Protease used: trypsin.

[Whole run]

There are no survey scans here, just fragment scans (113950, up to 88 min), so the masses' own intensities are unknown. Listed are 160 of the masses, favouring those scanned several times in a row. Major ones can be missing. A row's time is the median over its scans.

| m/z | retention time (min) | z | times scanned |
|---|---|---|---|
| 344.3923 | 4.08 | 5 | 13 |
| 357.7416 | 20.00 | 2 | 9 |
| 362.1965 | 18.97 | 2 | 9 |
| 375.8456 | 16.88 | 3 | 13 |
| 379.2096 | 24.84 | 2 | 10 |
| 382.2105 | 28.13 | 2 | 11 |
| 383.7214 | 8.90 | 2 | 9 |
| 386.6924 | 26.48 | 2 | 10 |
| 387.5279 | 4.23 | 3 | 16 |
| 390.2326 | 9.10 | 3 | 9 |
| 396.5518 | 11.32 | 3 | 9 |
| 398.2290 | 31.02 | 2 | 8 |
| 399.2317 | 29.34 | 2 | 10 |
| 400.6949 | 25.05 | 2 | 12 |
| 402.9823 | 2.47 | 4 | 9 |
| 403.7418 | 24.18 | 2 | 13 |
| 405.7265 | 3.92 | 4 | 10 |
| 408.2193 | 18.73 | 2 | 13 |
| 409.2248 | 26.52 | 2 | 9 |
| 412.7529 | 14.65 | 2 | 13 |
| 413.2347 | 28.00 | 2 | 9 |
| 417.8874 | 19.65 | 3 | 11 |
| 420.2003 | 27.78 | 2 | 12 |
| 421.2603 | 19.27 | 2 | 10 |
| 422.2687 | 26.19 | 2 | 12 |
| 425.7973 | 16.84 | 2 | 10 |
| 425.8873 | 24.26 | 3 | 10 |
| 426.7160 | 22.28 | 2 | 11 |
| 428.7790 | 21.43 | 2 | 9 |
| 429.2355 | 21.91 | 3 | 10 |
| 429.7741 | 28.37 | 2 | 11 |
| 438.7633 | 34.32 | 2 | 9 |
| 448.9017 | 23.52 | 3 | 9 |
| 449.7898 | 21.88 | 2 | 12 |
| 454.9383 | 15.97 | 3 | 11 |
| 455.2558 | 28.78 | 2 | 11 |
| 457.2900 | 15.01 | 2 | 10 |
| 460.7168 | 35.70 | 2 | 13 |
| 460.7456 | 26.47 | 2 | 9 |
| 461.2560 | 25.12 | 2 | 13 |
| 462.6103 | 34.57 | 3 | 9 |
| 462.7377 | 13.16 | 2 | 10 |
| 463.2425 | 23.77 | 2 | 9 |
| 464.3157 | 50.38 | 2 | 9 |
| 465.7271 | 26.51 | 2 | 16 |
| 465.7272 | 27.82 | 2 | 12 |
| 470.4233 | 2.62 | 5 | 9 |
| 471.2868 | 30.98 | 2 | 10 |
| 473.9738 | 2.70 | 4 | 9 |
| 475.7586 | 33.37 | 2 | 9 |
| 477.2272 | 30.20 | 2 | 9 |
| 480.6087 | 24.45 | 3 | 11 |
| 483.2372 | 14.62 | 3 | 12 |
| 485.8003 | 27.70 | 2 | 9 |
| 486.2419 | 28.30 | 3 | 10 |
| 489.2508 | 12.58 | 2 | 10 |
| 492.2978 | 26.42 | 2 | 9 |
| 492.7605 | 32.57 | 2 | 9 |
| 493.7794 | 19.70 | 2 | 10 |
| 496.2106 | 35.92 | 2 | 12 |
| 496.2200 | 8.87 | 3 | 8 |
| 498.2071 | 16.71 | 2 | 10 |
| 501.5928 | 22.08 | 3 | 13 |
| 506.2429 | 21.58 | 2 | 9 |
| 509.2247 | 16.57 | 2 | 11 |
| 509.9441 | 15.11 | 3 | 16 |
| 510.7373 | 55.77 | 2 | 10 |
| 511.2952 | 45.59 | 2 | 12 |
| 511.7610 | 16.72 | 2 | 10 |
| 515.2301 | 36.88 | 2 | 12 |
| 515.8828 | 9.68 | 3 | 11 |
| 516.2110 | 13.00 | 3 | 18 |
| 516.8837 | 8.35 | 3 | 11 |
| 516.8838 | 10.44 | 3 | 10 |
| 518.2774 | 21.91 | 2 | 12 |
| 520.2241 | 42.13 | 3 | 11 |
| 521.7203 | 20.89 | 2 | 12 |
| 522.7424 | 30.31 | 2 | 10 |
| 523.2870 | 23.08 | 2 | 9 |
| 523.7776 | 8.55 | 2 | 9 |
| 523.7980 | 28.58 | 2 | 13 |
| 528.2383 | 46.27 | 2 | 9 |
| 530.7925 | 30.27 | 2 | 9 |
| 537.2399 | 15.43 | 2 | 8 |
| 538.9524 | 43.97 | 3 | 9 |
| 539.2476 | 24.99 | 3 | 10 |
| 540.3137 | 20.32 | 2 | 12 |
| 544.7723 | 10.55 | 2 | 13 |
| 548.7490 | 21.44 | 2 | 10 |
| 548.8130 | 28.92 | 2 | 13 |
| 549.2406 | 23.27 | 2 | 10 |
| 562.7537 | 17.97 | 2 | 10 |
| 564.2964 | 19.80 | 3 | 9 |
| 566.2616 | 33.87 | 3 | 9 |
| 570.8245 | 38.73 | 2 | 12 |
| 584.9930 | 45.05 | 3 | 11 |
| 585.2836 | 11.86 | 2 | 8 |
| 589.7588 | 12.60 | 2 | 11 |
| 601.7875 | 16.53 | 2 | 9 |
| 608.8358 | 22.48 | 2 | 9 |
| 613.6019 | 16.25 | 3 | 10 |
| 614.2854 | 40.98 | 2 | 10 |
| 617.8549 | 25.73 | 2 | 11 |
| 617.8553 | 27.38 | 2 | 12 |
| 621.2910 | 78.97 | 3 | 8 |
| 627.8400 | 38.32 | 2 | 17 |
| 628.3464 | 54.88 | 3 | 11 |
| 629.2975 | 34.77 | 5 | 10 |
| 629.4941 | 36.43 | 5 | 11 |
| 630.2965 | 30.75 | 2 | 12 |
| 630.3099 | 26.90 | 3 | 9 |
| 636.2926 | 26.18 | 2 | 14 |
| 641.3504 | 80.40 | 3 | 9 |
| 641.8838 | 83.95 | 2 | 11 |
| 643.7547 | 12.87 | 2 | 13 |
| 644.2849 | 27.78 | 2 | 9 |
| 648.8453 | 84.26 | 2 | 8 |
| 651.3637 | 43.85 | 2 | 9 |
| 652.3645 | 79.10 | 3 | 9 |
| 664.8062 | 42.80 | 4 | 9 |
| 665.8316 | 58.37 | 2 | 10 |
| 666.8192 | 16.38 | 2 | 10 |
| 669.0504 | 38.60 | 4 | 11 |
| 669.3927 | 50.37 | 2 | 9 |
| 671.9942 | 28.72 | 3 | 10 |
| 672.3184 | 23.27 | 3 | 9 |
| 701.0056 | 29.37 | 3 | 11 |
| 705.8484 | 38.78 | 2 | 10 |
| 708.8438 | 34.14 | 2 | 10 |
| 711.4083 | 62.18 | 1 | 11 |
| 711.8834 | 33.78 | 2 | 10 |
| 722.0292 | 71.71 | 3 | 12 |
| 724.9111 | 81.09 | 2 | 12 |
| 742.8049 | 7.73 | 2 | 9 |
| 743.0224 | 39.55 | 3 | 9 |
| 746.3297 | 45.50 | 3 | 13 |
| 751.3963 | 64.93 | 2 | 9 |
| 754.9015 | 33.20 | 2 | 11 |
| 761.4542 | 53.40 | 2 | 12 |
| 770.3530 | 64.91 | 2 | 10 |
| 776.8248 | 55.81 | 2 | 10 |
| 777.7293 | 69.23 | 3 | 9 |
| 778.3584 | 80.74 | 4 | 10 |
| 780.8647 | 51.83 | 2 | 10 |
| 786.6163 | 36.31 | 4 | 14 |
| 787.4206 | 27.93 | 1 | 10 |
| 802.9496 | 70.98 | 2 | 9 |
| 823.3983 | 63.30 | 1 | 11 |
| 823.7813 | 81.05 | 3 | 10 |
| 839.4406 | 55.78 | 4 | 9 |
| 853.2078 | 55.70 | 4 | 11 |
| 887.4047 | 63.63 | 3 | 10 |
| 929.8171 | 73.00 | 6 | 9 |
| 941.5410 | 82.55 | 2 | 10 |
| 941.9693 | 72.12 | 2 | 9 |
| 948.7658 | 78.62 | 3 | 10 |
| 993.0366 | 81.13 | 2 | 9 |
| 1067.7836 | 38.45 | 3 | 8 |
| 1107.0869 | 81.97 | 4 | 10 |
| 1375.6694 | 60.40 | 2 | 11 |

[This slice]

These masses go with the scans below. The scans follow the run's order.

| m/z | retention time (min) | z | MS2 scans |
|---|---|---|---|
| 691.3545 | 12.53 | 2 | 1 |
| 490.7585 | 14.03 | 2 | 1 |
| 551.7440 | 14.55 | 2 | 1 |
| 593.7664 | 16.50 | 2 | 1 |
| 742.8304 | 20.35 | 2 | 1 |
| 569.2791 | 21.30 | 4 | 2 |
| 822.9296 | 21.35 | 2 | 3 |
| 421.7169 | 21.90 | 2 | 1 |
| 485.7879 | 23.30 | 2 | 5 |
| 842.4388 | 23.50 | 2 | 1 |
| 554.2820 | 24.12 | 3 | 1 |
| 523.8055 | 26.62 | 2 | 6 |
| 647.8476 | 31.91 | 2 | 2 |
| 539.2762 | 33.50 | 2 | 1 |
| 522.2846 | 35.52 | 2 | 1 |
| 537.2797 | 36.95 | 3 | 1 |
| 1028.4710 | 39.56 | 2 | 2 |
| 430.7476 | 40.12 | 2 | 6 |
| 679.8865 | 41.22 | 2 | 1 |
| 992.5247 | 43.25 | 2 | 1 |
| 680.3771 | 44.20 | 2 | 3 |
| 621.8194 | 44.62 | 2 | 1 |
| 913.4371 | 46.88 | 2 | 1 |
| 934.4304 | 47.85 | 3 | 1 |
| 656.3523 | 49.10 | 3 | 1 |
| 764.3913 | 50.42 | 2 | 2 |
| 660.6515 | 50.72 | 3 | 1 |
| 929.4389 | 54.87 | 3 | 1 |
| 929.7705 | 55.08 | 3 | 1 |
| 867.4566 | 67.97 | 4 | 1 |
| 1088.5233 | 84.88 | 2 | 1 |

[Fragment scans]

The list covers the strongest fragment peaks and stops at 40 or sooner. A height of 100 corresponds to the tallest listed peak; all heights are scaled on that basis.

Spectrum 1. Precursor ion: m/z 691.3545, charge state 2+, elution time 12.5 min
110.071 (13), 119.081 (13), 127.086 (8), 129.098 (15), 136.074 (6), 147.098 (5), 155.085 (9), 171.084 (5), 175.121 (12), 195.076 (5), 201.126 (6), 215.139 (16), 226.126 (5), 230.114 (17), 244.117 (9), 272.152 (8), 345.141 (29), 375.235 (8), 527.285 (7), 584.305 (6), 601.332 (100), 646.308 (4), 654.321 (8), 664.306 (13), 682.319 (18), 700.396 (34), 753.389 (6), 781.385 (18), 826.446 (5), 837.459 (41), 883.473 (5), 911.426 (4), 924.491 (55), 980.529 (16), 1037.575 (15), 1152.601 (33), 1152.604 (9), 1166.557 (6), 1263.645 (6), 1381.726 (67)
Putative peptide: TQDLSHVPESIR 99%
Fragment matches:
| m/z | ion |
|---|---|
| 110.071 | H immonium |
| 175.121 | y1 |
| 201.126 | LS internal |
| 230.114 | b2 |
| 345.141 | b3 |
| 375.235 | y3 |
| 584.305 | y5-NH3 |
| 601.332 | y5 |
| 654.321 | a6 |
| 664.306 | b6-H2O |
| 682.319 | b6 |
| 700.396 | y6 |
| 753.389 | a7 |
| 781.385 | b7 |
| 837.459 | y7 |
| 924.491 | y8 |
| 1037.575 | y9 |
| 1152.601 | y10 |
| 1263.645 | y11-NH3 |

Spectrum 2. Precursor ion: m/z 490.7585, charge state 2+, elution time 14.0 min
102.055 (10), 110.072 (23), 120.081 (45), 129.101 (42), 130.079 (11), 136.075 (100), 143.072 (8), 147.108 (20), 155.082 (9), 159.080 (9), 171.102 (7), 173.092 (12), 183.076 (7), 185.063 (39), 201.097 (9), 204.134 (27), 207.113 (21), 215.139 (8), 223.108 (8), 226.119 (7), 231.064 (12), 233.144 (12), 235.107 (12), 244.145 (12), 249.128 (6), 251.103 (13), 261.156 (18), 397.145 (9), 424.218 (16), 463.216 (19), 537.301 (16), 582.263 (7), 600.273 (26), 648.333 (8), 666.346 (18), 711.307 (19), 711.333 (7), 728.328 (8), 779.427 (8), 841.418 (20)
Putative peptide: EAIELYNK at M+1 99%
Fragment matches:
| m/z | ion |
|---|---|
| 102.055 | a1 |
| 129.101 | y1-H2O |
| 136.075 | Y immonium |
| 173.092 | a2 |
| 183.076 | b2-H2O |
| 261.156 | y2 |
| 424.218 | y3 |
| 537.301 | y4 |
| 648.333 | y5-H2O |
| 666.346 | y5 |
| 779.427 | y6 |

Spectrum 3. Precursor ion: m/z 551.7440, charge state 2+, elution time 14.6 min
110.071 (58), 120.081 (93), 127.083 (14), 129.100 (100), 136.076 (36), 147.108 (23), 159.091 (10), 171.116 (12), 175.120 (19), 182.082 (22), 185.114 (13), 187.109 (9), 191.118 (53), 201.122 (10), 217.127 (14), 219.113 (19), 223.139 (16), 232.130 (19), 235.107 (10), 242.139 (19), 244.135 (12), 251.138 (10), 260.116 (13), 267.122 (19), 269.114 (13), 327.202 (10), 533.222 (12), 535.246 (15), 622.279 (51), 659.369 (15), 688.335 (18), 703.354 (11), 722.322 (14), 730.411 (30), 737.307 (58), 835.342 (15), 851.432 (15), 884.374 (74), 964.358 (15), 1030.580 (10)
Putative peptide: AFFDSSSGER 99%
Fragment matches:
| m/z | ion |
|---|---|
| 120.081 | F immonium |
| 175.120 | y1 |
| 191.118 | a2 |
| 219.113 | b2 |
| 535.246 | y5 |
| 622.279 | y6 |
| 737.307 | y7 |
| 884.374 | y8 |

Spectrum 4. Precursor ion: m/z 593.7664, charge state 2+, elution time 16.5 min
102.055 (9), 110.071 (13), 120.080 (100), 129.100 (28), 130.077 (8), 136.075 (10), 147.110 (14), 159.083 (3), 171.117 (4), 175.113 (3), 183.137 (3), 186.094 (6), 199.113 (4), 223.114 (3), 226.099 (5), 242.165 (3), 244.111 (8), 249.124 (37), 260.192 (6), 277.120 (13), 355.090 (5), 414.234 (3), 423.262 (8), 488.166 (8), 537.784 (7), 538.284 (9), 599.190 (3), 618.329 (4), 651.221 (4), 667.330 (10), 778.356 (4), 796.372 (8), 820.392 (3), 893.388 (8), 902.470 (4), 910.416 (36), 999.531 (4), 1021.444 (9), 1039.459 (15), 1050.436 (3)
Putative peptide: FENEEDYLK 99%
Fragment matches:
| m/z | ion |
|---|---|
| 102.055 | E immonium |
| 120.080 | F immonium |
| 136.075 | Y immonium |
| 147.110 | y1 |
| 249.124 | a2 |
| 260.192 | y2 |
| 277.120 | b2 |
| 423.262 | y3 |
| 538.284 | y4 |
| 667.330 | y5 |
| 778.356 | y6-H2O |
| 796.372 | y6 |
| 893.388 | y7-NH3 |
| 910.416 | y7 |
| 1021.444 | y8-H2O |
| 1039.459 | y8 |

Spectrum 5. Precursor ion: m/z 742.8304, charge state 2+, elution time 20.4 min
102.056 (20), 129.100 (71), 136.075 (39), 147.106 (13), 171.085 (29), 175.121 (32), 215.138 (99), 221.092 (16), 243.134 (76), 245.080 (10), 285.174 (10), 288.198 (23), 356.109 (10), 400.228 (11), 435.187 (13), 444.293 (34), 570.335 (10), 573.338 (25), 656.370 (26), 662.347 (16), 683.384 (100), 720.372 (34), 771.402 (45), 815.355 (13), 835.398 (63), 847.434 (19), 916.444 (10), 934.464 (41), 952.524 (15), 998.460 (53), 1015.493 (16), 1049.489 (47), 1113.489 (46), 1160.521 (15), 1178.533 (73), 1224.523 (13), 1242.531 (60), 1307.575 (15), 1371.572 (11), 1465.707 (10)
Putative peptide: LEEDYDM(+15.99)EGVLR 99%
Fragment matches:
| m/z | ion |
|---|---|
| 102.056 | E immonium |
| 136.075 | Y immonium |
| 175.121 | y1 |
| 215.138 | a2 |
| 243.134 | b2 |
| 444.293 | y4 |
| 573.338 | y5 |
| 656.370 | y6-CH4SO |
| 720.372 | y6 |
| 771.402 | y7-CH4SO |
| 835.398 | y7 |
| 934.464 | y8-CH4SO |
| 998.460 | y8 |
| 1049.489 | y9-CH4SO |
| 1113.489 | y9 |
| 1178.533 | y10-CH4SO |
| 1224.523 | y10-H2O |
| 1242.531 | y10 |
| 1307.575 | y11-CH4SO |
| 1371.572 | y11 |

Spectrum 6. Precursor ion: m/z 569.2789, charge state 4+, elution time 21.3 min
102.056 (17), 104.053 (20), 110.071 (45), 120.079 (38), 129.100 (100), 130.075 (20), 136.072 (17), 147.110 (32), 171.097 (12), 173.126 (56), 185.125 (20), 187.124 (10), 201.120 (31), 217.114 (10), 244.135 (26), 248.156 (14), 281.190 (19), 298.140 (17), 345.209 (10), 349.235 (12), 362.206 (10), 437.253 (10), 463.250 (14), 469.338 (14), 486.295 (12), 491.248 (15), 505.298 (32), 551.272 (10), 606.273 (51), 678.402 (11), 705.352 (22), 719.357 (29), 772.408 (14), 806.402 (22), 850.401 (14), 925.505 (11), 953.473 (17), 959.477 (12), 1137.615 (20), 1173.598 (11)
Putative peptide: not identified

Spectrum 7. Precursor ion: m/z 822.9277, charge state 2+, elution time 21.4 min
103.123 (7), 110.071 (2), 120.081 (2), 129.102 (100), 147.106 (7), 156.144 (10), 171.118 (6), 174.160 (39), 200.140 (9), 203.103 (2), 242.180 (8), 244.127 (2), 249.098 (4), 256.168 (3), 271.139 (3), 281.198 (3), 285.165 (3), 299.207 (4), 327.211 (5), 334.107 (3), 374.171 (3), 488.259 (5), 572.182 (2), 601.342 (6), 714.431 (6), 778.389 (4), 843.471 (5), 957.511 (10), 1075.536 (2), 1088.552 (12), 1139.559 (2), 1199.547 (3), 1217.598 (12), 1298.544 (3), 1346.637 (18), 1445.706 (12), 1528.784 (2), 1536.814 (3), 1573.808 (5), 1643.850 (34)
Putative peptide: AKVEEMNEIINQAR 90%
Fragment matches:
| m/z | ion |
|---|---|
| 200.140 | b2 |
| 281.198 | b3-H2O |
| 299.207 | b3 |
| 488.259 | y4 |
| 601.342 | y5 |
| 714.431 | y6 |
| 843.471 | y7 |
| 957.511 | y8 |
| 1088.552 | y9 |
| 1217.598 | y10 |
| 1346.637 | y11 |
| 1445.706 | y12 |
| 1573.808 | y13 |

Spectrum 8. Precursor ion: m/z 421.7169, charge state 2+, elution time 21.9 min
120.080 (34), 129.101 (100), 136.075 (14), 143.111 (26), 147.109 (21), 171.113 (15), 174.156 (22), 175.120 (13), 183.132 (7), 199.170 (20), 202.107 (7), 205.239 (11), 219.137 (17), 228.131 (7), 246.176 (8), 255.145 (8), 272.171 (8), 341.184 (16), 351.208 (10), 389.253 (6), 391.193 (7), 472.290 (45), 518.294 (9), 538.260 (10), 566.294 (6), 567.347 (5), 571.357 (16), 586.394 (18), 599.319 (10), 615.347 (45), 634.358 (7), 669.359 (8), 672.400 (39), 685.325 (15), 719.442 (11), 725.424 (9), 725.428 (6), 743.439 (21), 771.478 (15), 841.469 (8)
Putative peptide: GVFFSER at M+1 70%; or another sequence or form 30%
Fragment matches:
| m/z | ion |
|---|---|
| 120.080 | F immonium |
| 129.101 | a2 |
| 175.120 | y1 |
| 391.193 | y3 |
| 538.260 | b5 |
| 685.325 | y5 |

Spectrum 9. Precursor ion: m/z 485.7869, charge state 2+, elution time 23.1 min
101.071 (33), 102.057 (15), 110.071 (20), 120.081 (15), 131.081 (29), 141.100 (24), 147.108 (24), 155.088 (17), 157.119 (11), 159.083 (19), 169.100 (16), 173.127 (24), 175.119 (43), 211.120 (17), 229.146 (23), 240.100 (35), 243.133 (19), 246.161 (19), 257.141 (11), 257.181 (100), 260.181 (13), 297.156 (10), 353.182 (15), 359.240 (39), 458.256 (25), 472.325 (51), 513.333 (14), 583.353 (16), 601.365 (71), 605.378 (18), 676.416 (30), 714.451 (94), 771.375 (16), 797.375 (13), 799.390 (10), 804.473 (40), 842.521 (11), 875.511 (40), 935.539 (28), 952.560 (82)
Putative peptide: QQLEILAR 99%
Fragment matches:
| m/z | ion |
|---|---|
| 101.071 | a1 |
| 175.119 | y1 |
| 240.100 | b2-NH3 |
| 353.182 | b3-NH3 |
| 359.240 | y3 |
| 472.325 | y4 |
| 583.353 | y5-H2O |
| 601.365 | y5 |
| 714.451 | y6 |

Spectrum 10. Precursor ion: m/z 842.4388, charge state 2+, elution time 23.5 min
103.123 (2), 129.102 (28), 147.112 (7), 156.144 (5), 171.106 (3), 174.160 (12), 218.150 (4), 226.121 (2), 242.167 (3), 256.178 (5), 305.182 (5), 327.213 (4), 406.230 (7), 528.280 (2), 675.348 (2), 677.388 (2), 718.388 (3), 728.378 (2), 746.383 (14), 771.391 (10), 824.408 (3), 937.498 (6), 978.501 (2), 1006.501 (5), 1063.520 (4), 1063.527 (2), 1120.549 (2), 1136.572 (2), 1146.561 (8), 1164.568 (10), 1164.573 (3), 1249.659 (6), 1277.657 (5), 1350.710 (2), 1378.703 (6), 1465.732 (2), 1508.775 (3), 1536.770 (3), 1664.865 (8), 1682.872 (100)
Putative peptide: LREEFAPYGTITSAK at M+1 99%
Fragment matches:
| m/z | ion |
|---|---|
| 129.102 | y1-H2O |
| 147.112 | y1 |
| 218.150 | y2 |
| 305.182 | y3 |
| 406.230 | y4 |
| 528.280 | b4 |
| 675.348 | b5 |
| 677.388 | y7 |
| 718.388 | a6 |
| 728.378 | b6-H2O |
| 746.383 | b6 |
| 937.498 | y9 |
| 978.501 | a8 |
| 1006.501 | b8 |
| 1063.520 | b9 |
| 1136.572 | a10 |
| 1146.561 | b10-H2O |
| 1164.568 | b10 |
| 1249.659 | a11 |
| 1277.657 | b11 |
| 1350.710 | a12 |
| 1378.703 | b12 |
| 1465.732 | b13 |
| 1508.775 | a14 |
| 1536.770 | b14 |
| 1682.872 | precursor |

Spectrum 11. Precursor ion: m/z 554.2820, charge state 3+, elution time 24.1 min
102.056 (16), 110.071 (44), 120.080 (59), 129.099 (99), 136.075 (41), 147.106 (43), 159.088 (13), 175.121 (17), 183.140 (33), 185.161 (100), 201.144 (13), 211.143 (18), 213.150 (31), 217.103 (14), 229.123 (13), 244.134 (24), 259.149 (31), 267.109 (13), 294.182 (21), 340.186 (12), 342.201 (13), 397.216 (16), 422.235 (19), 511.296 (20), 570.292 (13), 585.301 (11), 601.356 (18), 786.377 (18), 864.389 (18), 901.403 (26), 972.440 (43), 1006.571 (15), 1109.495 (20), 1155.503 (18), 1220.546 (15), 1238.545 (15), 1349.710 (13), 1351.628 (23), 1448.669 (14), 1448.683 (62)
Putative peptide: unidentified

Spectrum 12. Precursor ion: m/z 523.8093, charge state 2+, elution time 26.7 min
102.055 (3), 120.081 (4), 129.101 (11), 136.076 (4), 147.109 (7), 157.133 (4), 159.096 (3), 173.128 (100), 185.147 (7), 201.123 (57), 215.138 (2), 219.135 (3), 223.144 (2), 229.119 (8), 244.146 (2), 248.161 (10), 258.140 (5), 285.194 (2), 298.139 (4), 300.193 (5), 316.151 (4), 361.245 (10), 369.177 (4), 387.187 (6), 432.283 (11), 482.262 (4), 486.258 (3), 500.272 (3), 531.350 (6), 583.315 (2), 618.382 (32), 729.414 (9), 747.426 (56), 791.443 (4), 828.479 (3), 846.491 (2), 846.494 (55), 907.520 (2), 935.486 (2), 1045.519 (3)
Putative peptide: SLVESVALTK 99%
Fragment matches:
| m/z | ion |
|---|---|
| 102.055 | E immonium |
| 129.101 | y1-H2O |
| 173.128 | a2 |
| 201.123 | b2 |
| 215.138 | LT internal |
| 229.119 | VE internal |
| 248.161 | y2 |
| 298.139 | VES-H2O internal |
| 300.193 | b3 |
| 316.151 | VES internal |
| 361.245 | y3 |
| 387.187 | ESVA internal |
| 432.283 | y4 |
| 531.350 | y5 |
| 618.382 | y6 |
| 729.414 | y7-H2O |
| 747.426 | y7 |
| 828.479 | y8-H2O |
| 846.494 | y8 |

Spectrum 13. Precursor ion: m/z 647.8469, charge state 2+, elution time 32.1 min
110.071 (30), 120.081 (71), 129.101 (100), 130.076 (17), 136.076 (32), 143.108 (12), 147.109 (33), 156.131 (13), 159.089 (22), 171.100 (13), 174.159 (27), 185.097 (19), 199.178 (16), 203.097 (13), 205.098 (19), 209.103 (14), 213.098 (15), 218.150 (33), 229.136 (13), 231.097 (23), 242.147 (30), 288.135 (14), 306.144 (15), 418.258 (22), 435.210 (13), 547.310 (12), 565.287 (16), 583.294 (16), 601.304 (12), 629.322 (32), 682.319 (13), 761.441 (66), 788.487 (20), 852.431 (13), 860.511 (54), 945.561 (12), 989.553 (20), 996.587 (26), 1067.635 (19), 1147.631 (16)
Putative peptide: FGTEVITETVAK 99%
Fragment matches:
| m/z | ion |
|---|---|
| 120.081 | F immonium |
| 129.101 | y1-H2O |
| 205.098 | b2 |
| 218.150 | y2 |
| 288.135 | b3-H2O |
| 306.144 | b3 |
| 547.310 | y5 |
| 761.441 | y7 |
| 860.511 | y8 |
| 989.553 | y9 |
| 1147.631 | y11 |

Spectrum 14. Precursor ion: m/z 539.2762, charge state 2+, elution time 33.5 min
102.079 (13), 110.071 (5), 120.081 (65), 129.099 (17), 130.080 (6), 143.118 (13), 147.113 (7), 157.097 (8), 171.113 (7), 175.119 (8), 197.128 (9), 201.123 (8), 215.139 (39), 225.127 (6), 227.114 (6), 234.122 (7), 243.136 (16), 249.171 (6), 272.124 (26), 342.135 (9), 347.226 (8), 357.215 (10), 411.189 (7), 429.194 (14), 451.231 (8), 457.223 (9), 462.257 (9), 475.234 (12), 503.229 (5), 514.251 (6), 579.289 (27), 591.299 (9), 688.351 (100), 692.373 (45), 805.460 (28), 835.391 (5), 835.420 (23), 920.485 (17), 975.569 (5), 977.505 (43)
Putative peptide: ELFPEDSLK 99%
Fragment matches:
| m/z | ion |
|---|---|
| 120.081 | F immonium |
| 147.113 | y1 |
| 201.123 | SL internal |
| 215.139 | a2 |
| 243.136 | b2 |
| 347.226 | y3 |
| 462.257 | y4 |
| 591.299 | y5 |
| 688.351 | y6 |
| 835.420 | y7 |
Probable co-eluting peptide: VGDIIQFER/2 at m/z 538.79, with b2 157.097, y1 175.119, b3 272.124, y3 451.231, y4 579.289, y5 692.373, y6 805.460, y7 920.485, y8 977.505

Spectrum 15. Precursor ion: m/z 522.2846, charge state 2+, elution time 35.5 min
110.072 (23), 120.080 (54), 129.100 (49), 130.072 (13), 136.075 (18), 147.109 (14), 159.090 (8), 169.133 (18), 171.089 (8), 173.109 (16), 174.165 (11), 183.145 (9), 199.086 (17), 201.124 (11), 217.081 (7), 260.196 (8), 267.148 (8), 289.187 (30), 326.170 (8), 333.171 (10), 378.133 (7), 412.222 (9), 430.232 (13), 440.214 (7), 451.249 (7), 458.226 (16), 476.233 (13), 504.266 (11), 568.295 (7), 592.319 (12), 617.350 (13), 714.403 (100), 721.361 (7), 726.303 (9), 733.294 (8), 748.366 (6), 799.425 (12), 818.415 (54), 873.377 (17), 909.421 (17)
Putative peptide: ESLPLDELK 99%
Fragment matches:
| m/z | ion |
|---|---|
| 129.100 | y1-H2O |
| 217.081 | b2 |
| 260.196 | y2 |
| 326.170 | PLD internal |
| 504.266 | y4 |
| 568.295 | PLDEL internal |
| 617.350 | y5 |
| 714.403 | y6 |

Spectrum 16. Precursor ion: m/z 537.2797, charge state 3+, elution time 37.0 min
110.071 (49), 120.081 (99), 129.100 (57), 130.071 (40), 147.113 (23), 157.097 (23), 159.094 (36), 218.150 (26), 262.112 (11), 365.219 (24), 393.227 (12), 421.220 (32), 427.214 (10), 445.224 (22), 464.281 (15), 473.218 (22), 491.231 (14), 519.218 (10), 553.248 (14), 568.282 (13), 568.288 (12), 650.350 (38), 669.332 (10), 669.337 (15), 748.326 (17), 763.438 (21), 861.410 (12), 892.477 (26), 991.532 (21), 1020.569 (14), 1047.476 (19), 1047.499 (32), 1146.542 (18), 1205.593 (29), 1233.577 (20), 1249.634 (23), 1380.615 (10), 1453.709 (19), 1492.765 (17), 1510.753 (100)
Putative peptide: VGGFNDKEIGEVFAK 99%
Fragment matches:
| m/z | ion |
|---|---|
| 120.081 | F immonium |
| 129.100 | a2 |
| 147.113 | y1 |
| 157.097 | b2 |
| 218.150 | y2 |
| 365.219 | y3 |
| 464.281 | y4 |
| 650.350 | y6 |
| 763.438 | y7 |
| 892.477 | y8 |
| 1020.569 | y9 |
| 1146.542 | b11 |
| 1249.634 | y11 |
| 1510.753 | y14 |

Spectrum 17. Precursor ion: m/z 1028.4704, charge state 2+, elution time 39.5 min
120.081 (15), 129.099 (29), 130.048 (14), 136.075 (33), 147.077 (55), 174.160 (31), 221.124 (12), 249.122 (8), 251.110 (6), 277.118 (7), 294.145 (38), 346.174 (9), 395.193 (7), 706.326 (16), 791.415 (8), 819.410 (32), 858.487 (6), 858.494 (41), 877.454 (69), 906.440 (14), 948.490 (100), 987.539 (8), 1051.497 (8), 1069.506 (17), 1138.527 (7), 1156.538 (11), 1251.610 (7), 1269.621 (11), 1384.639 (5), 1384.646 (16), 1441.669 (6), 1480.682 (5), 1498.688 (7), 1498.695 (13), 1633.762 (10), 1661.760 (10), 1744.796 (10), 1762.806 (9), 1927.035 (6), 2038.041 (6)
Putative peptide: GPSQAQHISYSLDGGYTFQ 99%
Fragment matches:
| m/z | ion |
|---|---|
| 120.081 | F immonium |
| 130.048 | y1-NH3 |
| 136.075 | Y immonium |
| 147.077 | y1 |
| 249.122 | TF internal |
| 277.118 | y2-NH3 |
| 294.145 | y2 |
| 395.193 | y3 |
| 706.326 | b7 |
| 791.415 | a8 |
| 819.410 | b8 |
| 906.440 | b9 |
| 1051.497 | b10-H2O |
| 1069.506 | b10 |
| 1138.527 | b11-H2O |
| 1156.538 | b11 |
| 1251.610 | b12-H2O |
| 1269.621 | b12 |
| 1384.646 | b13 |
| 1441.669 | b14 |
| 1480.682 | b15-H2O |
| 1498.695 | b15 |
| 1633.762 | a16 |
| 1661.760 | b16 |
| 1744.796 | b17-H2O |
| 1762.806 | b17 |

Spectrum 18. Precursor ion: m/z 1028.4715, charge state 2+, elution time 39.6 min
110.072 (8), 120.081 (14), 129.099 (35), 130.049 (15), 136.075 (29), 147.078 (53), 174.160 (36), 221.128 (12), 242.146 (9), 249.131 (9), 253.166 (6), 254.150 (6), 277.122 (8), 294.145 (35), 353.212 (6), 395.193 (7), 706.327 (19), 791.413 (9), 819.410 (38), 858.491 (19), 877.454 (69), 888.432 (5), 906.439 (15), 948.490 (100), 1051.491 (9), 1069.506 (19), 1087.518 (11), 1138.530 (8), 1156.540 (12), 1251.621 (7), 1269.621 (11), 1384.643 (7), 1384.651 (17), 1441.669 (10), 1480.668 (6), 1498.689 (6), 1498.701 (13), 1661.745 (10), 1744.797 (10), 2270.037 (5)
The same precursor as scan 17 and at about the same time. Recurring here: scan 17's b12, b13, b14, b15, b16, y1, y2 and y3.
Putative peptide: GPSQAQHISYSLDGGYTFQ 99%
Fragment matches:
| m/z | ion |
|---|---|
| 110.072 | H immonium |
| 120.081 | F immonium |
| 130.049 | y1-NH3 |
| 136.075 | Y immonium |
| 147.078 | y1 |
| 277.122 | y2-NH3 |
| 294.145 | y2 |
| 395.193 | y3 |
| 706.327 | b7 |
| 791.413 | a8 |
| 819.410 | b8 |
| 888.432 | b9-H2O |
| 906.439 | b9 |
| 1051.491 | b10-H2O |
| 1069.506 | b10 |
| 1138.530 | b11-H2O |
| 1156.540 | b11 |
| 1251.621 | b12-H2O |
| 1269.621 | b12 |
| 1384.651 | b13 |
| 1441.669 | b14 |
| 1498.689 | b15 |
| 1661.745 | b16 |
| 1744.797 | b17-H2O |

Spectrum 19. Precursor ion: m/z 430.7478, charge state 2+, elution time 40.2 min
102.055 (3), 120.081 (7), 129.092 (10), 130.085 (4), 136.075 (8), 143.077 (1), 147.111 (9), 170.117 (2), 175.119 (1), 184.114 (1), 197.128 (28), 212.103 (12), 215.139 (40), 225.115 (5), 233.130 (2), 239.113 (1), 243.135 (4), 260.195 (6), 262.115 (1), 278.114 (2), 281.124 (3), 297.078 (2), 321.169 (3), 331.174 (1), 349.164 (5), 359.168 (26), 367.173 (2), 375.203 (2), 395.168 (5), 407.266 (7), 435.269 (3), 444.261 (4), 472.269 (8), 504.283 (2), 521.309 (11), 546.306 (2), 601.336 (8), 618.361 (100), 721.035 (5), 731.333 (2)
Putative peptide: ELPNFLK 85%; or another sequence or form 15%
Fragment matches:
| m/z | ion |
|---|---|
| 102.055 | a1 |
| 120.081 | F immonium |
| 130.085 | y1-NH3 |
| 147.111 | y1 |
| 212.103 | PN internal |
| 215.139 | a2 |
| 243.135 | b2 |
| 260.195 | y2 |
| 375.203 | NFL internal |
| 407.266 | y3 |
| 504.283 | y4-NH3 |
| 521.309 | y4 |
| 601.336 | y5-NH3 |
| 618.361 | y5 |

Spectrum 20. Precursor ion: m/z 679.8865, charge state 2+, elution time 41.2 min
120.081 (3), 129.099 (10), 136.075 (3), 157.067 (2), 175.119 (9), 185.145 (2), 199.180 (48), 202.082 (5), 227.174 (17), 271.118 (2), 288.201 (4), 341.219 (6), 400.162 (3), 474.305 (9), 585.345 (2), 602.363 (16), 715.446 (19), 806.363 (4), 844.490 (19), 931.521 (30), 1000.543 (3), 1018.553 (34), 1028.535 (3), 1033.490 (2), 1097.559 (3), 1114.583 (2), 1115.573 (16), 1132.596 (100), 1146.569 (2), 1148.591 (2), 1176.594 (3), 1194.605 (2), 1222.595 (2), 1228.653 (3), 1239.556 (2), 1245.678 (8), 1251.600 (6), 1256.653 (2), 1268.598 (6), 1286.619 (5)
Putative peptide: IINSSEIQSVLR 99%
Fragment matches:
| m/z | ion |
|---|---|
| 175.119 | y1 |
| 199.180 | a2 |
| 202.082 | NS internal |
| 227.174 | b2 |
| 288.201 | y2 |
| 341.219 | b3 |
| 474.305 | y4 |
| 602.363 | y5 |
| 715.446 | y6 |
| 844.490 | y7 |
| 931.521 | y8 |
| 1000.543 | y9-H2O |
| 1018.553 | y9 |
| 1114.583 | y10-H2O |
| 1115.573 | y10-NH3 |
| 1132.596 | y10 |
| 1228.653 | y11-NH3 |
| 1245.678 | y11 |

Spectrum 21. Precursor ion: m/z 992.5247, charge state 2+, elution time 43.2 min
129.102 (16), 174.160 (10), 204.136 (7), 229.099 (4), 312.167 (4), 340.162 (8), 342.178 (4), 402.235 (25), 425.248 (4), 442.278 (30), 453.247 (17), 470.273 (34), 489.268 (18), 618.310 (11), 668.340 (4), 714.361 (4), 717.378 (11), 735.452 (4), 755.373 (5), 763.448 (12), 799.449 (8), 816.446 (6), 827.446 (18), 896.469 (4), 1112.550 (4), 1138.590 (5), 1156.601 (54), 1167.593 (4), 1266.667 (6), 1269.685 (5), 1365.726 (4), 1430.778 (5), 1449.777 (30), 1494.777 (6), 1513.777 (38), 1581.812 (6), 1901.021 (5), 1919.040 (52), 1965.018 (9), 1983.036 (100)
Putative peptide: KGGNIPM(+15.99)IPGWVVESPTGK at M+1 80%; or KGGNIP(+15.99)MIPGWVVESPTGK at M+1 15%
Fragment matches (top candidate):
| m/z | ion |
|---|---|
| 129.102 | y1-H2O |
| 204.136 | y2 |
| 340.162 | b4-NH3 |
| 342.178 | GGNI internal |
| 402.235 | y4 |
| 442.278 | a5 |
| 453.247 | b5-NH3 |
| 470.273 | b5 |
| 489.268 | y5 |
| 618.310 | y6 |
| 668.340 | PGWVVE internal |
| 714.361 | b7 |
| 717.378 | y7 |
| 763.448 | b8-CH4SO |
| 799.449 | a8 |
| 816.446 | y8 |
| 827.446 | b8 |
| 1138.590 | y11-H2O |
| 1156.601 | y11 |
| 1167.593 | b11 |
| 1266.667 | b12 |
| 1269.685 | y12 |
| 1365.726 | b13 |
| 1430.778 | b14-CH4SO |
| 1449.777 | y14-CH4SO |
| 1494.777 | b14 |
| 1513.777 | y14 |
| 1581.812 | b15 |
| 1983.036 | precursor |

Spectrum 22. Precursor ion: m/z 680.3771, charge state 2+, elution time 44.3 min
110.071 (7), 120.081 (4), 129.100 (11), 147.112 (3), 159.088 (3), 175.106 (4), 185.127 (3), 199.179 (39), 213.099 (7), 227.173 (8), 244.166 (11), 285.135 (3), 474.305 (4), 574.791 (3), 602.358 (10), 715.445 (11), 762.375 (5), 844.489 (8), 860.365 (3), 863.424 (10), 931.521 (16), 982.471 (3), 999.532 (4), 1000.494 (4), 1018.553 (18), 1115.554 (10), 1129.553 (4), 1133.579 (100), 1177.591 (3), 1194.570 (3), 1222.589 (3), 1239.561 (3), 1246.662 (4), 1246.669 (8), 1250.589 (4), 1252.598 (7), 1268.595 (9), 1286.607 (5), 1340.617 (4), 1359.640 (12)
Against scan 20, the neutral mass is about 0.98 Da heavier. Shared peaks include scan 20's b2, y4, y5, y6, y7, y8 and y9. Moved by the same mass: scan 20's y10 to 1133.579, y11 to 1246.662.
Putative peptide: IIN(+0.98)SSEIQSVLR 99%
Fragment matches:
| m/z | ion |
|---|---|
| 199.179 | a2 |
| 227.173 | b2 |
| 474.305 | y4 |
| 602.358 | y5 |
| 715.445 | y6 |
| 844.489 | y7 |
| 931.521 | y8 |
| 1018.553 | y9 |
| 1133.579 | y10 |
| 1246.662 | y11 |

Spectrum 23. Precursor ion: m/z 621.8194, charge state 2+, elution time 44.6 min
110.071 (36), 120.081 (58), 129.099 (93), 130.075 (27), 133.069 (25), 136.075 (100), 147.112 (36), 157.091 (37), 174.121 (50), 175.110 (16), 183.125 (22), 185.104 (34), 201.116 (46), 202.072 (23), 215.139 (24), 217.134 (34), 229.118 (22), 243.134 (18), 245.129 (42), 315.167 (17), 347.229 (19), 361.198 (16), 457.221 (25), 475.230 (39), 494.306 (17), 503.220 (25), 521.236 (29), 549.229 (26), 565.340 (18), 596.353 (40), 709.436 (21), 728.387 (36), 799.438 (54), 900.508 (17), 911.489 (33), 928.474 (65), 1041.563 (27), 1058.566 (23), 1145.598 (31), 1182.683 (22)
Putative peptide: NSLEAYAFSLK 99%
Fragment matches:
| m/z | ion |
|---|---|
| 120.081 | F immonium |
| 136.075 | Y immonium |
| 147.112 | y1 |
| 315.167 | b3 |
| 347.229 | y3 |
| 494.306 | y4 |
| 565.340 | y5 |
| 728.387 | y6 |
| 799.438 | y7 |
| 928.474 | y8 |
| 1041.563 | y9 |

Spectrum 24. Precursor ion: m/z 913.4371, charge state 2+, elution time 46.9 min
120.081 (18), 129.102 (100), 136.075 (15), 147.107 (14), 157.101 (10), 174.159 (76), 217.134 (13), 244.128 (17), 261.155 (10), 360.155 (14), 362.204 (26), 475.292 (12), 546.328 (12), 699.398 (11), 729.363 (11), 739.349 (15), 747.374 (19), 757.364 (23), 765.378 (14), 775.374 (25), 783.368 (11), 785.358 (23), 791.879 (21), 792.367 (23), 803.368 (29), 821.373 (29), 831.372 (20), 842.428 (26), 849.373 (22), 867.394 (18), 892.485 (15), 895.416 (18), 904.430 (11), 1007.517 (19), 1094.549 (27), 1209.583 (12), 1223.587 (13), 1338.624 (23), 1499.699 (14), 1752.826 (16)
Putative peptide: VGSPFDESN(+0.98)FQAAITNK 98%
Fragment matches:
| m/z | ion |
|---|---|
| 120.081 | F immonium |
| 129.102 | a2 |
| 244.128 | b3 |
| 261.155 | y2 |
| 360.155 | PFD internal |
| 362.204 | y3 |
| 475.292 | y4 |
| 546.328 | y5 |
| 783.368 | y14-NH3++ |
| 791.879 | y14++ |
| 892.485 | y8 |
| 904.430 | precursor-H2O++ |
| 1007.517 | y9 |
| 1094.549 | y10 |
| 1223.587 | y11 |
| 1338.624 | y12 |

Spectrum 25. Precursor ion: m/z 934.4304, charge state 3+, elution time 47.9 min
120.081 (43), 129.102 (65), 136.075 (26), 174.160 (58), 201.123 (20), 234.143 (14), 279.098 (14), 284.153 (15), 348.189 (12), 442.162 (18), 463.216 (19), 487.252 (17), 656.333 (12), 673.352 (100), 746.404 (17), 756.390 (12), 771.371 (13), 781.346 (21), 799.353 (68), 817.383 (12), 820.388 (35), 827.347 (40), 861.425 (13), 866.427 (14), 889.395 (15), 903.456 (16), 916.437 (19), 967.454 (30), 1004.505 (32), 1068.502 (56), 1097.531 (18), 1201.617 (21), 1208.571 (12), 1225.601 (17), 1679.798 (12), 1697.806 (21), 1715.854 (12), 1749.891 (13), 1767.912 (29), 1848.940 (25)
Putative peptide: TVTYATQTSSGSFSDSITFM(+15.99)PLDNSK 90%
Fragment matches:
| m/z | ion |
|---|---|
| 120.081 | F immonium |
| 129.102 | y1-H2O |
| 136.075 | Y immonium |
| 201.123 | b2 |
| 234.143 | y2 |
| 348.189 | y3 |
| 463.216 | y4 |
| 656.333 | y6-NH3 |
| 673.352 | y6 |
| 756.390 | y7-CH4SO |
| 820.388 | y7 |
| 866.427 | b8 |
| 903.456 | y8-CH4SO |
| 967.454 | y8 |
| 1004.505 | y9-CH4SO |
| 1068.502 | y9 |
| 1697.806 | y16-CH4SO |

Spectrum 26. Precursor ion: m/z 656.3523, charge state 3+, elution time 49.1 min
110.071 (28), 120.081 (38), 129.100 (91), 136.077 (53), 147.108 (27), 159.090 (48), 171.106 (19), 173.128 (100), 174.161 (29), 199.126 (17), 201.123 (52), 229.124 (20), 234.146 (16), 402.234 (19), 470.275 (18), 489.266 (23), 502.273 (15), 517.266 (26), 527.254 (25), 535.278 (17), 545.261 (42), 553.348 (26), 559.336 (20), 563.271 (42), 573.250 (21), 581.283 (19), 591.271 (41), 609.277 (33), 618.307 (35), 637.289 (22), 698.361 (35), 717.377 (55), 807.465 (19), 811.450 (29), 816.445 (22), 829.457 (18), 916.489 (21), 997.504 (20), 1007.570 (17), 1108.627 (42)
Putative peptide: KGGNIPMIPGWVVESPTGK 90%
Fragment matches:
| m/z | ion |
|---|---|
| 159.090 | W immonium |
| 402.234 | y4 |
| 470.275 | b5 |
| 489.266 | y5 |
| 618.307 | y6 |
| 698.361 | b7 |
| 717.377 | y7 |
| 811.450 | b8 |
| 816.445 | y8 |

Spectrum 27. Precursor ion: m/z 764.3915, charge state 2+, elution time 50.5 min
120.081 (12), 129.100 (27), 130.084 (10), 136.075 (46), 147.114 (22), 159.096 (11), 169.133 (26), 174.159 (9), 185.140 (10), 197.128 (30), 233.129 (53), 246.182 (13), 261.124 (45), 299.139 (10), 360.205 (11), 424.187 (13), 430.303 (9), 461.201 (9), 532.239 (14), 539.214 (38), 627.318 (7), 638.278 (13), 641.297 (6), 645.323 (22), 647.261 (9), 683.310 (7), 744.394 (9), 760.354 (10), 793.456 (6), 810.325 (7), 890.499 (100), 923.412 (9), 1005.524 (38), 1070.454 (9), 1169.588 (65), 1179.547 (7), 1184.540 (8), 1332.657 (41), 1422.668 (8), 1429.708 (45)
Putative peptide: VPYYDPSFEALVK 99%
Fragment matches:
| m/z | ion |
|---|---|
| 120.081 | F immonium |
| 136.075 | Y immonium |
| 147.114 | y1 |
| 169.133 | a2 |
| 197.128 | b2 |
| 246.182 | y2 |
| 424.187 | PYY internal |
| 430.303 | y4 |
| 461.201 | PSFE internal |
| 532.239 | PSFEA internal |
| 539.214 | PYYD internal |
| 638.278 | b5 |
| 645.323 | PSFEAL internal |
| 793.456 | y7 |
| 890.499 | y8 |
| 1005.524 | y9 |

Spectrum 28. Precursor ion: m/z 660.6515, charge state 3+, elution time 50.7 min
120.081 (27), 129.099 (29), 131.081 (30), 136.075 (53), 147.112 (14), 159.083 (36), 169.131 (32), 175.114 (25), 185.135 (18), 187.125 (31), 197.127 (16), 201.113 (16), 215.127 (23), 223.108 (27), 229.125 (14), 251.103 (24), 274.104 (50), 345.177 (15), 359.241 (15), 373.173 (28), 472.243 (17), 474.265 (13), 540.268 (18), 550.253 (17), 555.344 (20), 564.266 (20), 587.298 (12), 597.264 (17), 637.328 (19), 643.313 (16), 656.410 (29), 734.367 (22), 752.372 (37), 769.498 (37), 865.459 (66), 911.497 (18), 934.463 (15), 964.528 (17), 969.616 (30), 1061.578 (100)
Putative peptide: FGYGTAVVSYAEAVSESNK at M+1 65%; or another sequence or form 35%
Fragment matches:
| m/z | ion |
|---|---|
| 120.081 | F immonium |
| 131.081 | y2++ |
| 136.075 | Y immonium |
| 147.112 | y1 |
| 564.266 | y5 |
| 597.264 | b6 |
| 734.367 | y7 |
| 934.463 | y9 |

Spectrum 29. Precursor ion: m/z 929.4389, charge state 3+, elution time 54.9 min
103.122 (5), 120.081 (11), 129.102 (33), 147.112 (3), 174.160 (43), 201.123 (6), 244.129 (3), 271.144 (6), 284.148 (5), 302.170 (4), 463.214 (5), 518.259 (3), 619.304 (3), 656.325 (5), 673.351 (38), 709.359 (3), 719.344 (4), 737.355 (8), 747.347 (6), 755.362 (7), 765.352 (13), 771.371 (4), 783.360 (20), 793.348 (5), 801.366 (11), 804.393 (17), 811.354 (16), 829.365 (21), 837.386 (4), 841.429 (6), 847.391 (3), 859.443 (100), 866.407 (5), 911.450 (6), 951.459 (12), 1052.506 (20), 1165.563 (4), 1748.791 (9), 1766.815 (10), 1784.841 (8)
Putative peptide: TVTYATQTSSGSFSDSITFMPLDNSK at M+1 90%
Fragment matches:
| m/z | ion |
|---|---|
| 120.081 | F immonium |
| 129.102 | y1-H2O |
| 147.112 | y1 |
| 201.123 | b2 |
| 302.170 | b3 |
| 463.214 | y4 |
| 518.259 | b5-H2O |
| 619.304 | b6-H2O |
| 656.325 | y6-NH3 |
| 673.351 | y6 |
| 804.393 | y7 |
| 951.459 | y8 |
| 1052.506 | y9 |

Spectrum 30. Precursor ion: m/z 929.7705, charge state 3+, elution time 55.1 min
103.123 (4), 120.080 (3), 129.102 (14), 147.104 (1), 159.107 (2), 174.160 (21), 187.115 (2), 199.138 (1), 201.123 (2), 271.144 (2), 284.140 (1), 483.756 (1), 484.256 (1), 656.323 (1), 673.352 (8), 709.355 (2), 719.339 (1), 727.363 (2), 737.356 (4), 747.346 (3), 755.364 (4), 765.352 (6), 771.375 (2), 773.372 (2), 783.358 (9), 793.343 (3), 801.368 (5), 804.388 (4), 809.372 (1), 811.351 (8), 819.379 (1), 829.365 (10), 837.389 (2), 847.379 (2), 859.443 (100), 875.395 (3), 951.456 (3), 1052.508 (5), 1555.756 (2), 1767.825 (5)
Putative peptide: TVTYATQTSSGSFSDSITFMPLDNSK at M+2 60%; or another sequence or form 40%
Fragment matches:
| m/z | ion |
|---|---|
| 120.080 | F immonium |
| 129.102 | y1-H2O |
| 201.123 | b2 |
| 656.323 | y6-NH3 |
| 673.352 | y6 |
| 719.339 | y13-NH3++ |
| 801.368 | y14++ |
| 804.388 | y7 |
| 951.456 | y8 |
| 1052.508 | y9 |

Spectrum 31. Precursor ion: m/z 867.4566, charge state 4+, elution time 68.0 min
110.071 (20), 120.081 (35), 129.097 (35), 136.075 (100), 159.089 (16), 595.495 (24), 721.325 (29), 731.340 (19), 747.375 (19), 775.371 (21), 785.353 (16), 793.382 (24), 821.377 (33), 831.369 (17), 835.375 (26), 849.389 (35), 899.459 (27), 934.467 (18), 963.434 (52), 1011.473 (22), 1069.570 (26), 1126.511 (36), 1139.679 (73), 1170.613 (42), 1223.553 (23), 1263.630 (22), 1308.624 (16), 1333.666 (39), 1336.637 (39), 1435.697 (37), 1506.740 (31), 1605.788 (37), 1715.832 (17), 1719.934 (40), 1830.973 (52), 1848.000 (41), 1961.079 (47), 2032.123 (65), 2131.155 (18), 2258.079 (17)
Putative peptide: GKHPWEEFPDLVAIQLNDTHPTLAIVELQR 90%
Fragment matches:
| m/z | ion |
|---|---|
| 110.071 | H immonium |
| 120.081 | F immonium |
| 159.089 | W immonium |
| 1011.473 | b8 |
| 1139.679 | y10 |
| 1223.553 | b10 |
| 1263.630 | b22++ |
| 1336.637 | b11 |
| 1435.697 | b12 |
| 1506.740 | b13 |
| 1719.934 | y15 |
| 1830.973 | y16-NH3 |
| 1848.000 | y16 |
| 1961.079 | y17 |
| 2032.123 | y18 |

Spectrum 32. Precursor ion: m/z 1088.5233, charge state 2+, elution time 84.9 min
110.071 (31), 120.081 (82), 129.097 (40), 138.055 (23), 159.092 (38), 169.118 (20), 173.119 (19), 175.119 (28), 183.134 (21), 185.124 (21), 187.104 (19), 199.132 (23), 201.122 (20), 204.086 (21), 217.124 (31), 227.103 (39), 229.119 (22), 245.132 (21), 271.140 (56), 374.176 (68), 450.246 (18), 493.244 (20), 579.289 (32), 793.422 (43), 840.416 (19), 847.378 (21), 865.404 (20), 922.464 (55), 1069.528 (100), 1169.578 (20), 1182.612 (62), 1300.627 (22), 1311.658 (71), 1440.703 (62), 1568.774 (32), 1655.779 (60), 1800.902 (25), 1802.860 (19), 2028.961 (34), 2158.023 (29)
Putative peptide: FPEFSQEELFETIEQFR 90%
Fragment matches:
| m/z | ion |
|---|---|
| 120.081 | F immonium |
| 175.119 | y1 |
| 227.103 | PE internal |
| 245.132 | b2 |
| 374.176 | b3 |
| 450.246 | y3 |
| 579.289 | y4 |
| 793.422 | y6 |
| 922.464 | y7 |
| 1069.528 | y8 |
| 1182.612 | y9 |
| 1311.658 | y10 |
| 1440.703 | y11 |
| 1568.774 | y12 |
| 1655.779 | y13 |
| 1802.860 | y14 |
| 2028.961 | y16 |

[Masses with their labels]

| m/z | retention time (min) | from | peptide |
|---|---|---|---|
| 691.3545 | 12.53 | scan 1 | TQDLSHVPESIR |
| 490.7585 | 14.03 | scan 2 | EAIELYNK at M+1 |
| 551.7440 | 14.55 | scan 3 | AFFDSSSGER |
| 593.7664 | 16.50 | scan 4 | FENEEDYLK |
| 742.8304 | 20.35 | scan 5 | LEEDYDM(+15.99)EGVLR |
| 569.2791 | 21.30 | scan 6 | unlabelled |
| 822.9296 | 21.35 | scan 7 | AKVEEMNEIINQAR |
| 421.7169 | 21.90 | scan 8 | GVFFSER at M+1 (uncertain) |
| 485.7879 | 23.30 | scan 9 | QQLEILAR |
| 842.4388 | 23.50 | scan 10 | LREEFAPYGTITSAK at M+1 |
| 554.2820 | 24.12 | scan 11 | unlabelled |
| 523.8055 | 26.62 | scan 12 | SLVESVALTK |
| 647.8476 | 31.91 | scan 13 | FGTEVITETVAK |
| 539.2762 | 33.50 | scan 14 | ELFPEDSLK |
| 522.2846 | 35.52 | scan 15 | ESLPLDELK |
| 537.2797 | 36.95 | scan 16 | VGGFNDKEIGEVFAK |
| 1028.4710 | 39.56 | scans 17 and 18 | GPSQAQHISYSLDGGYTFQ |
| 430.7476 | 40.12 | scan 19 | ELPNFLK |
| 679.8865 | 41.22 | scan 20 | IINSSEIQSVLR |
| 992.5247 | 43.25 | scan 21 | KGGNIPM(+15.99)IPGWVVESPTGK at M+1 (site uncertain) |
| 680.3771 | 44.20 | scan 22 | IIN(+0.98)SSEIQSVLR |
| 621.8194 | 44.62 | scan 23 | NSLEAYAFSLK |
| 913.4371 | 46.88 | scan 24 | VGSPFDESN(+0.98)FQAAITNK |
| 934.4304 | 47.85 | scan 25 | TVTYATQTSSGSFSDSITFM(+15.99)PLDNSK |
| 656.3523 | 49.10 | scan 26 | KGGNIPMIPGWVVESPTGK |
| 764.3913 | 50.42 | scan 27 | VPYYDPSFEALVK |
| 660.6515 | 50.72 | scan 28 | FGYGTAVVSYAEAVSESNK at M+1 (uncertain) |
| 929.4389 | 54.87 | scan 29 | TVTYATQTSSGSFSDSITFMPLDNSK at M+1 |
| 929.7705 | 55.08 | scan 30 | TVTYATQTSSGSFSDSITFMPLDNSK at M+2 (uncertain) |
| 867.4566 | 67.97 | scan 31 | GKHPWEEFPDLVAIQLNDTHPTLAIVELQR |
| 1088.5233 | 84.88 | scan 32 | FPEFSQEELFETIEQFR |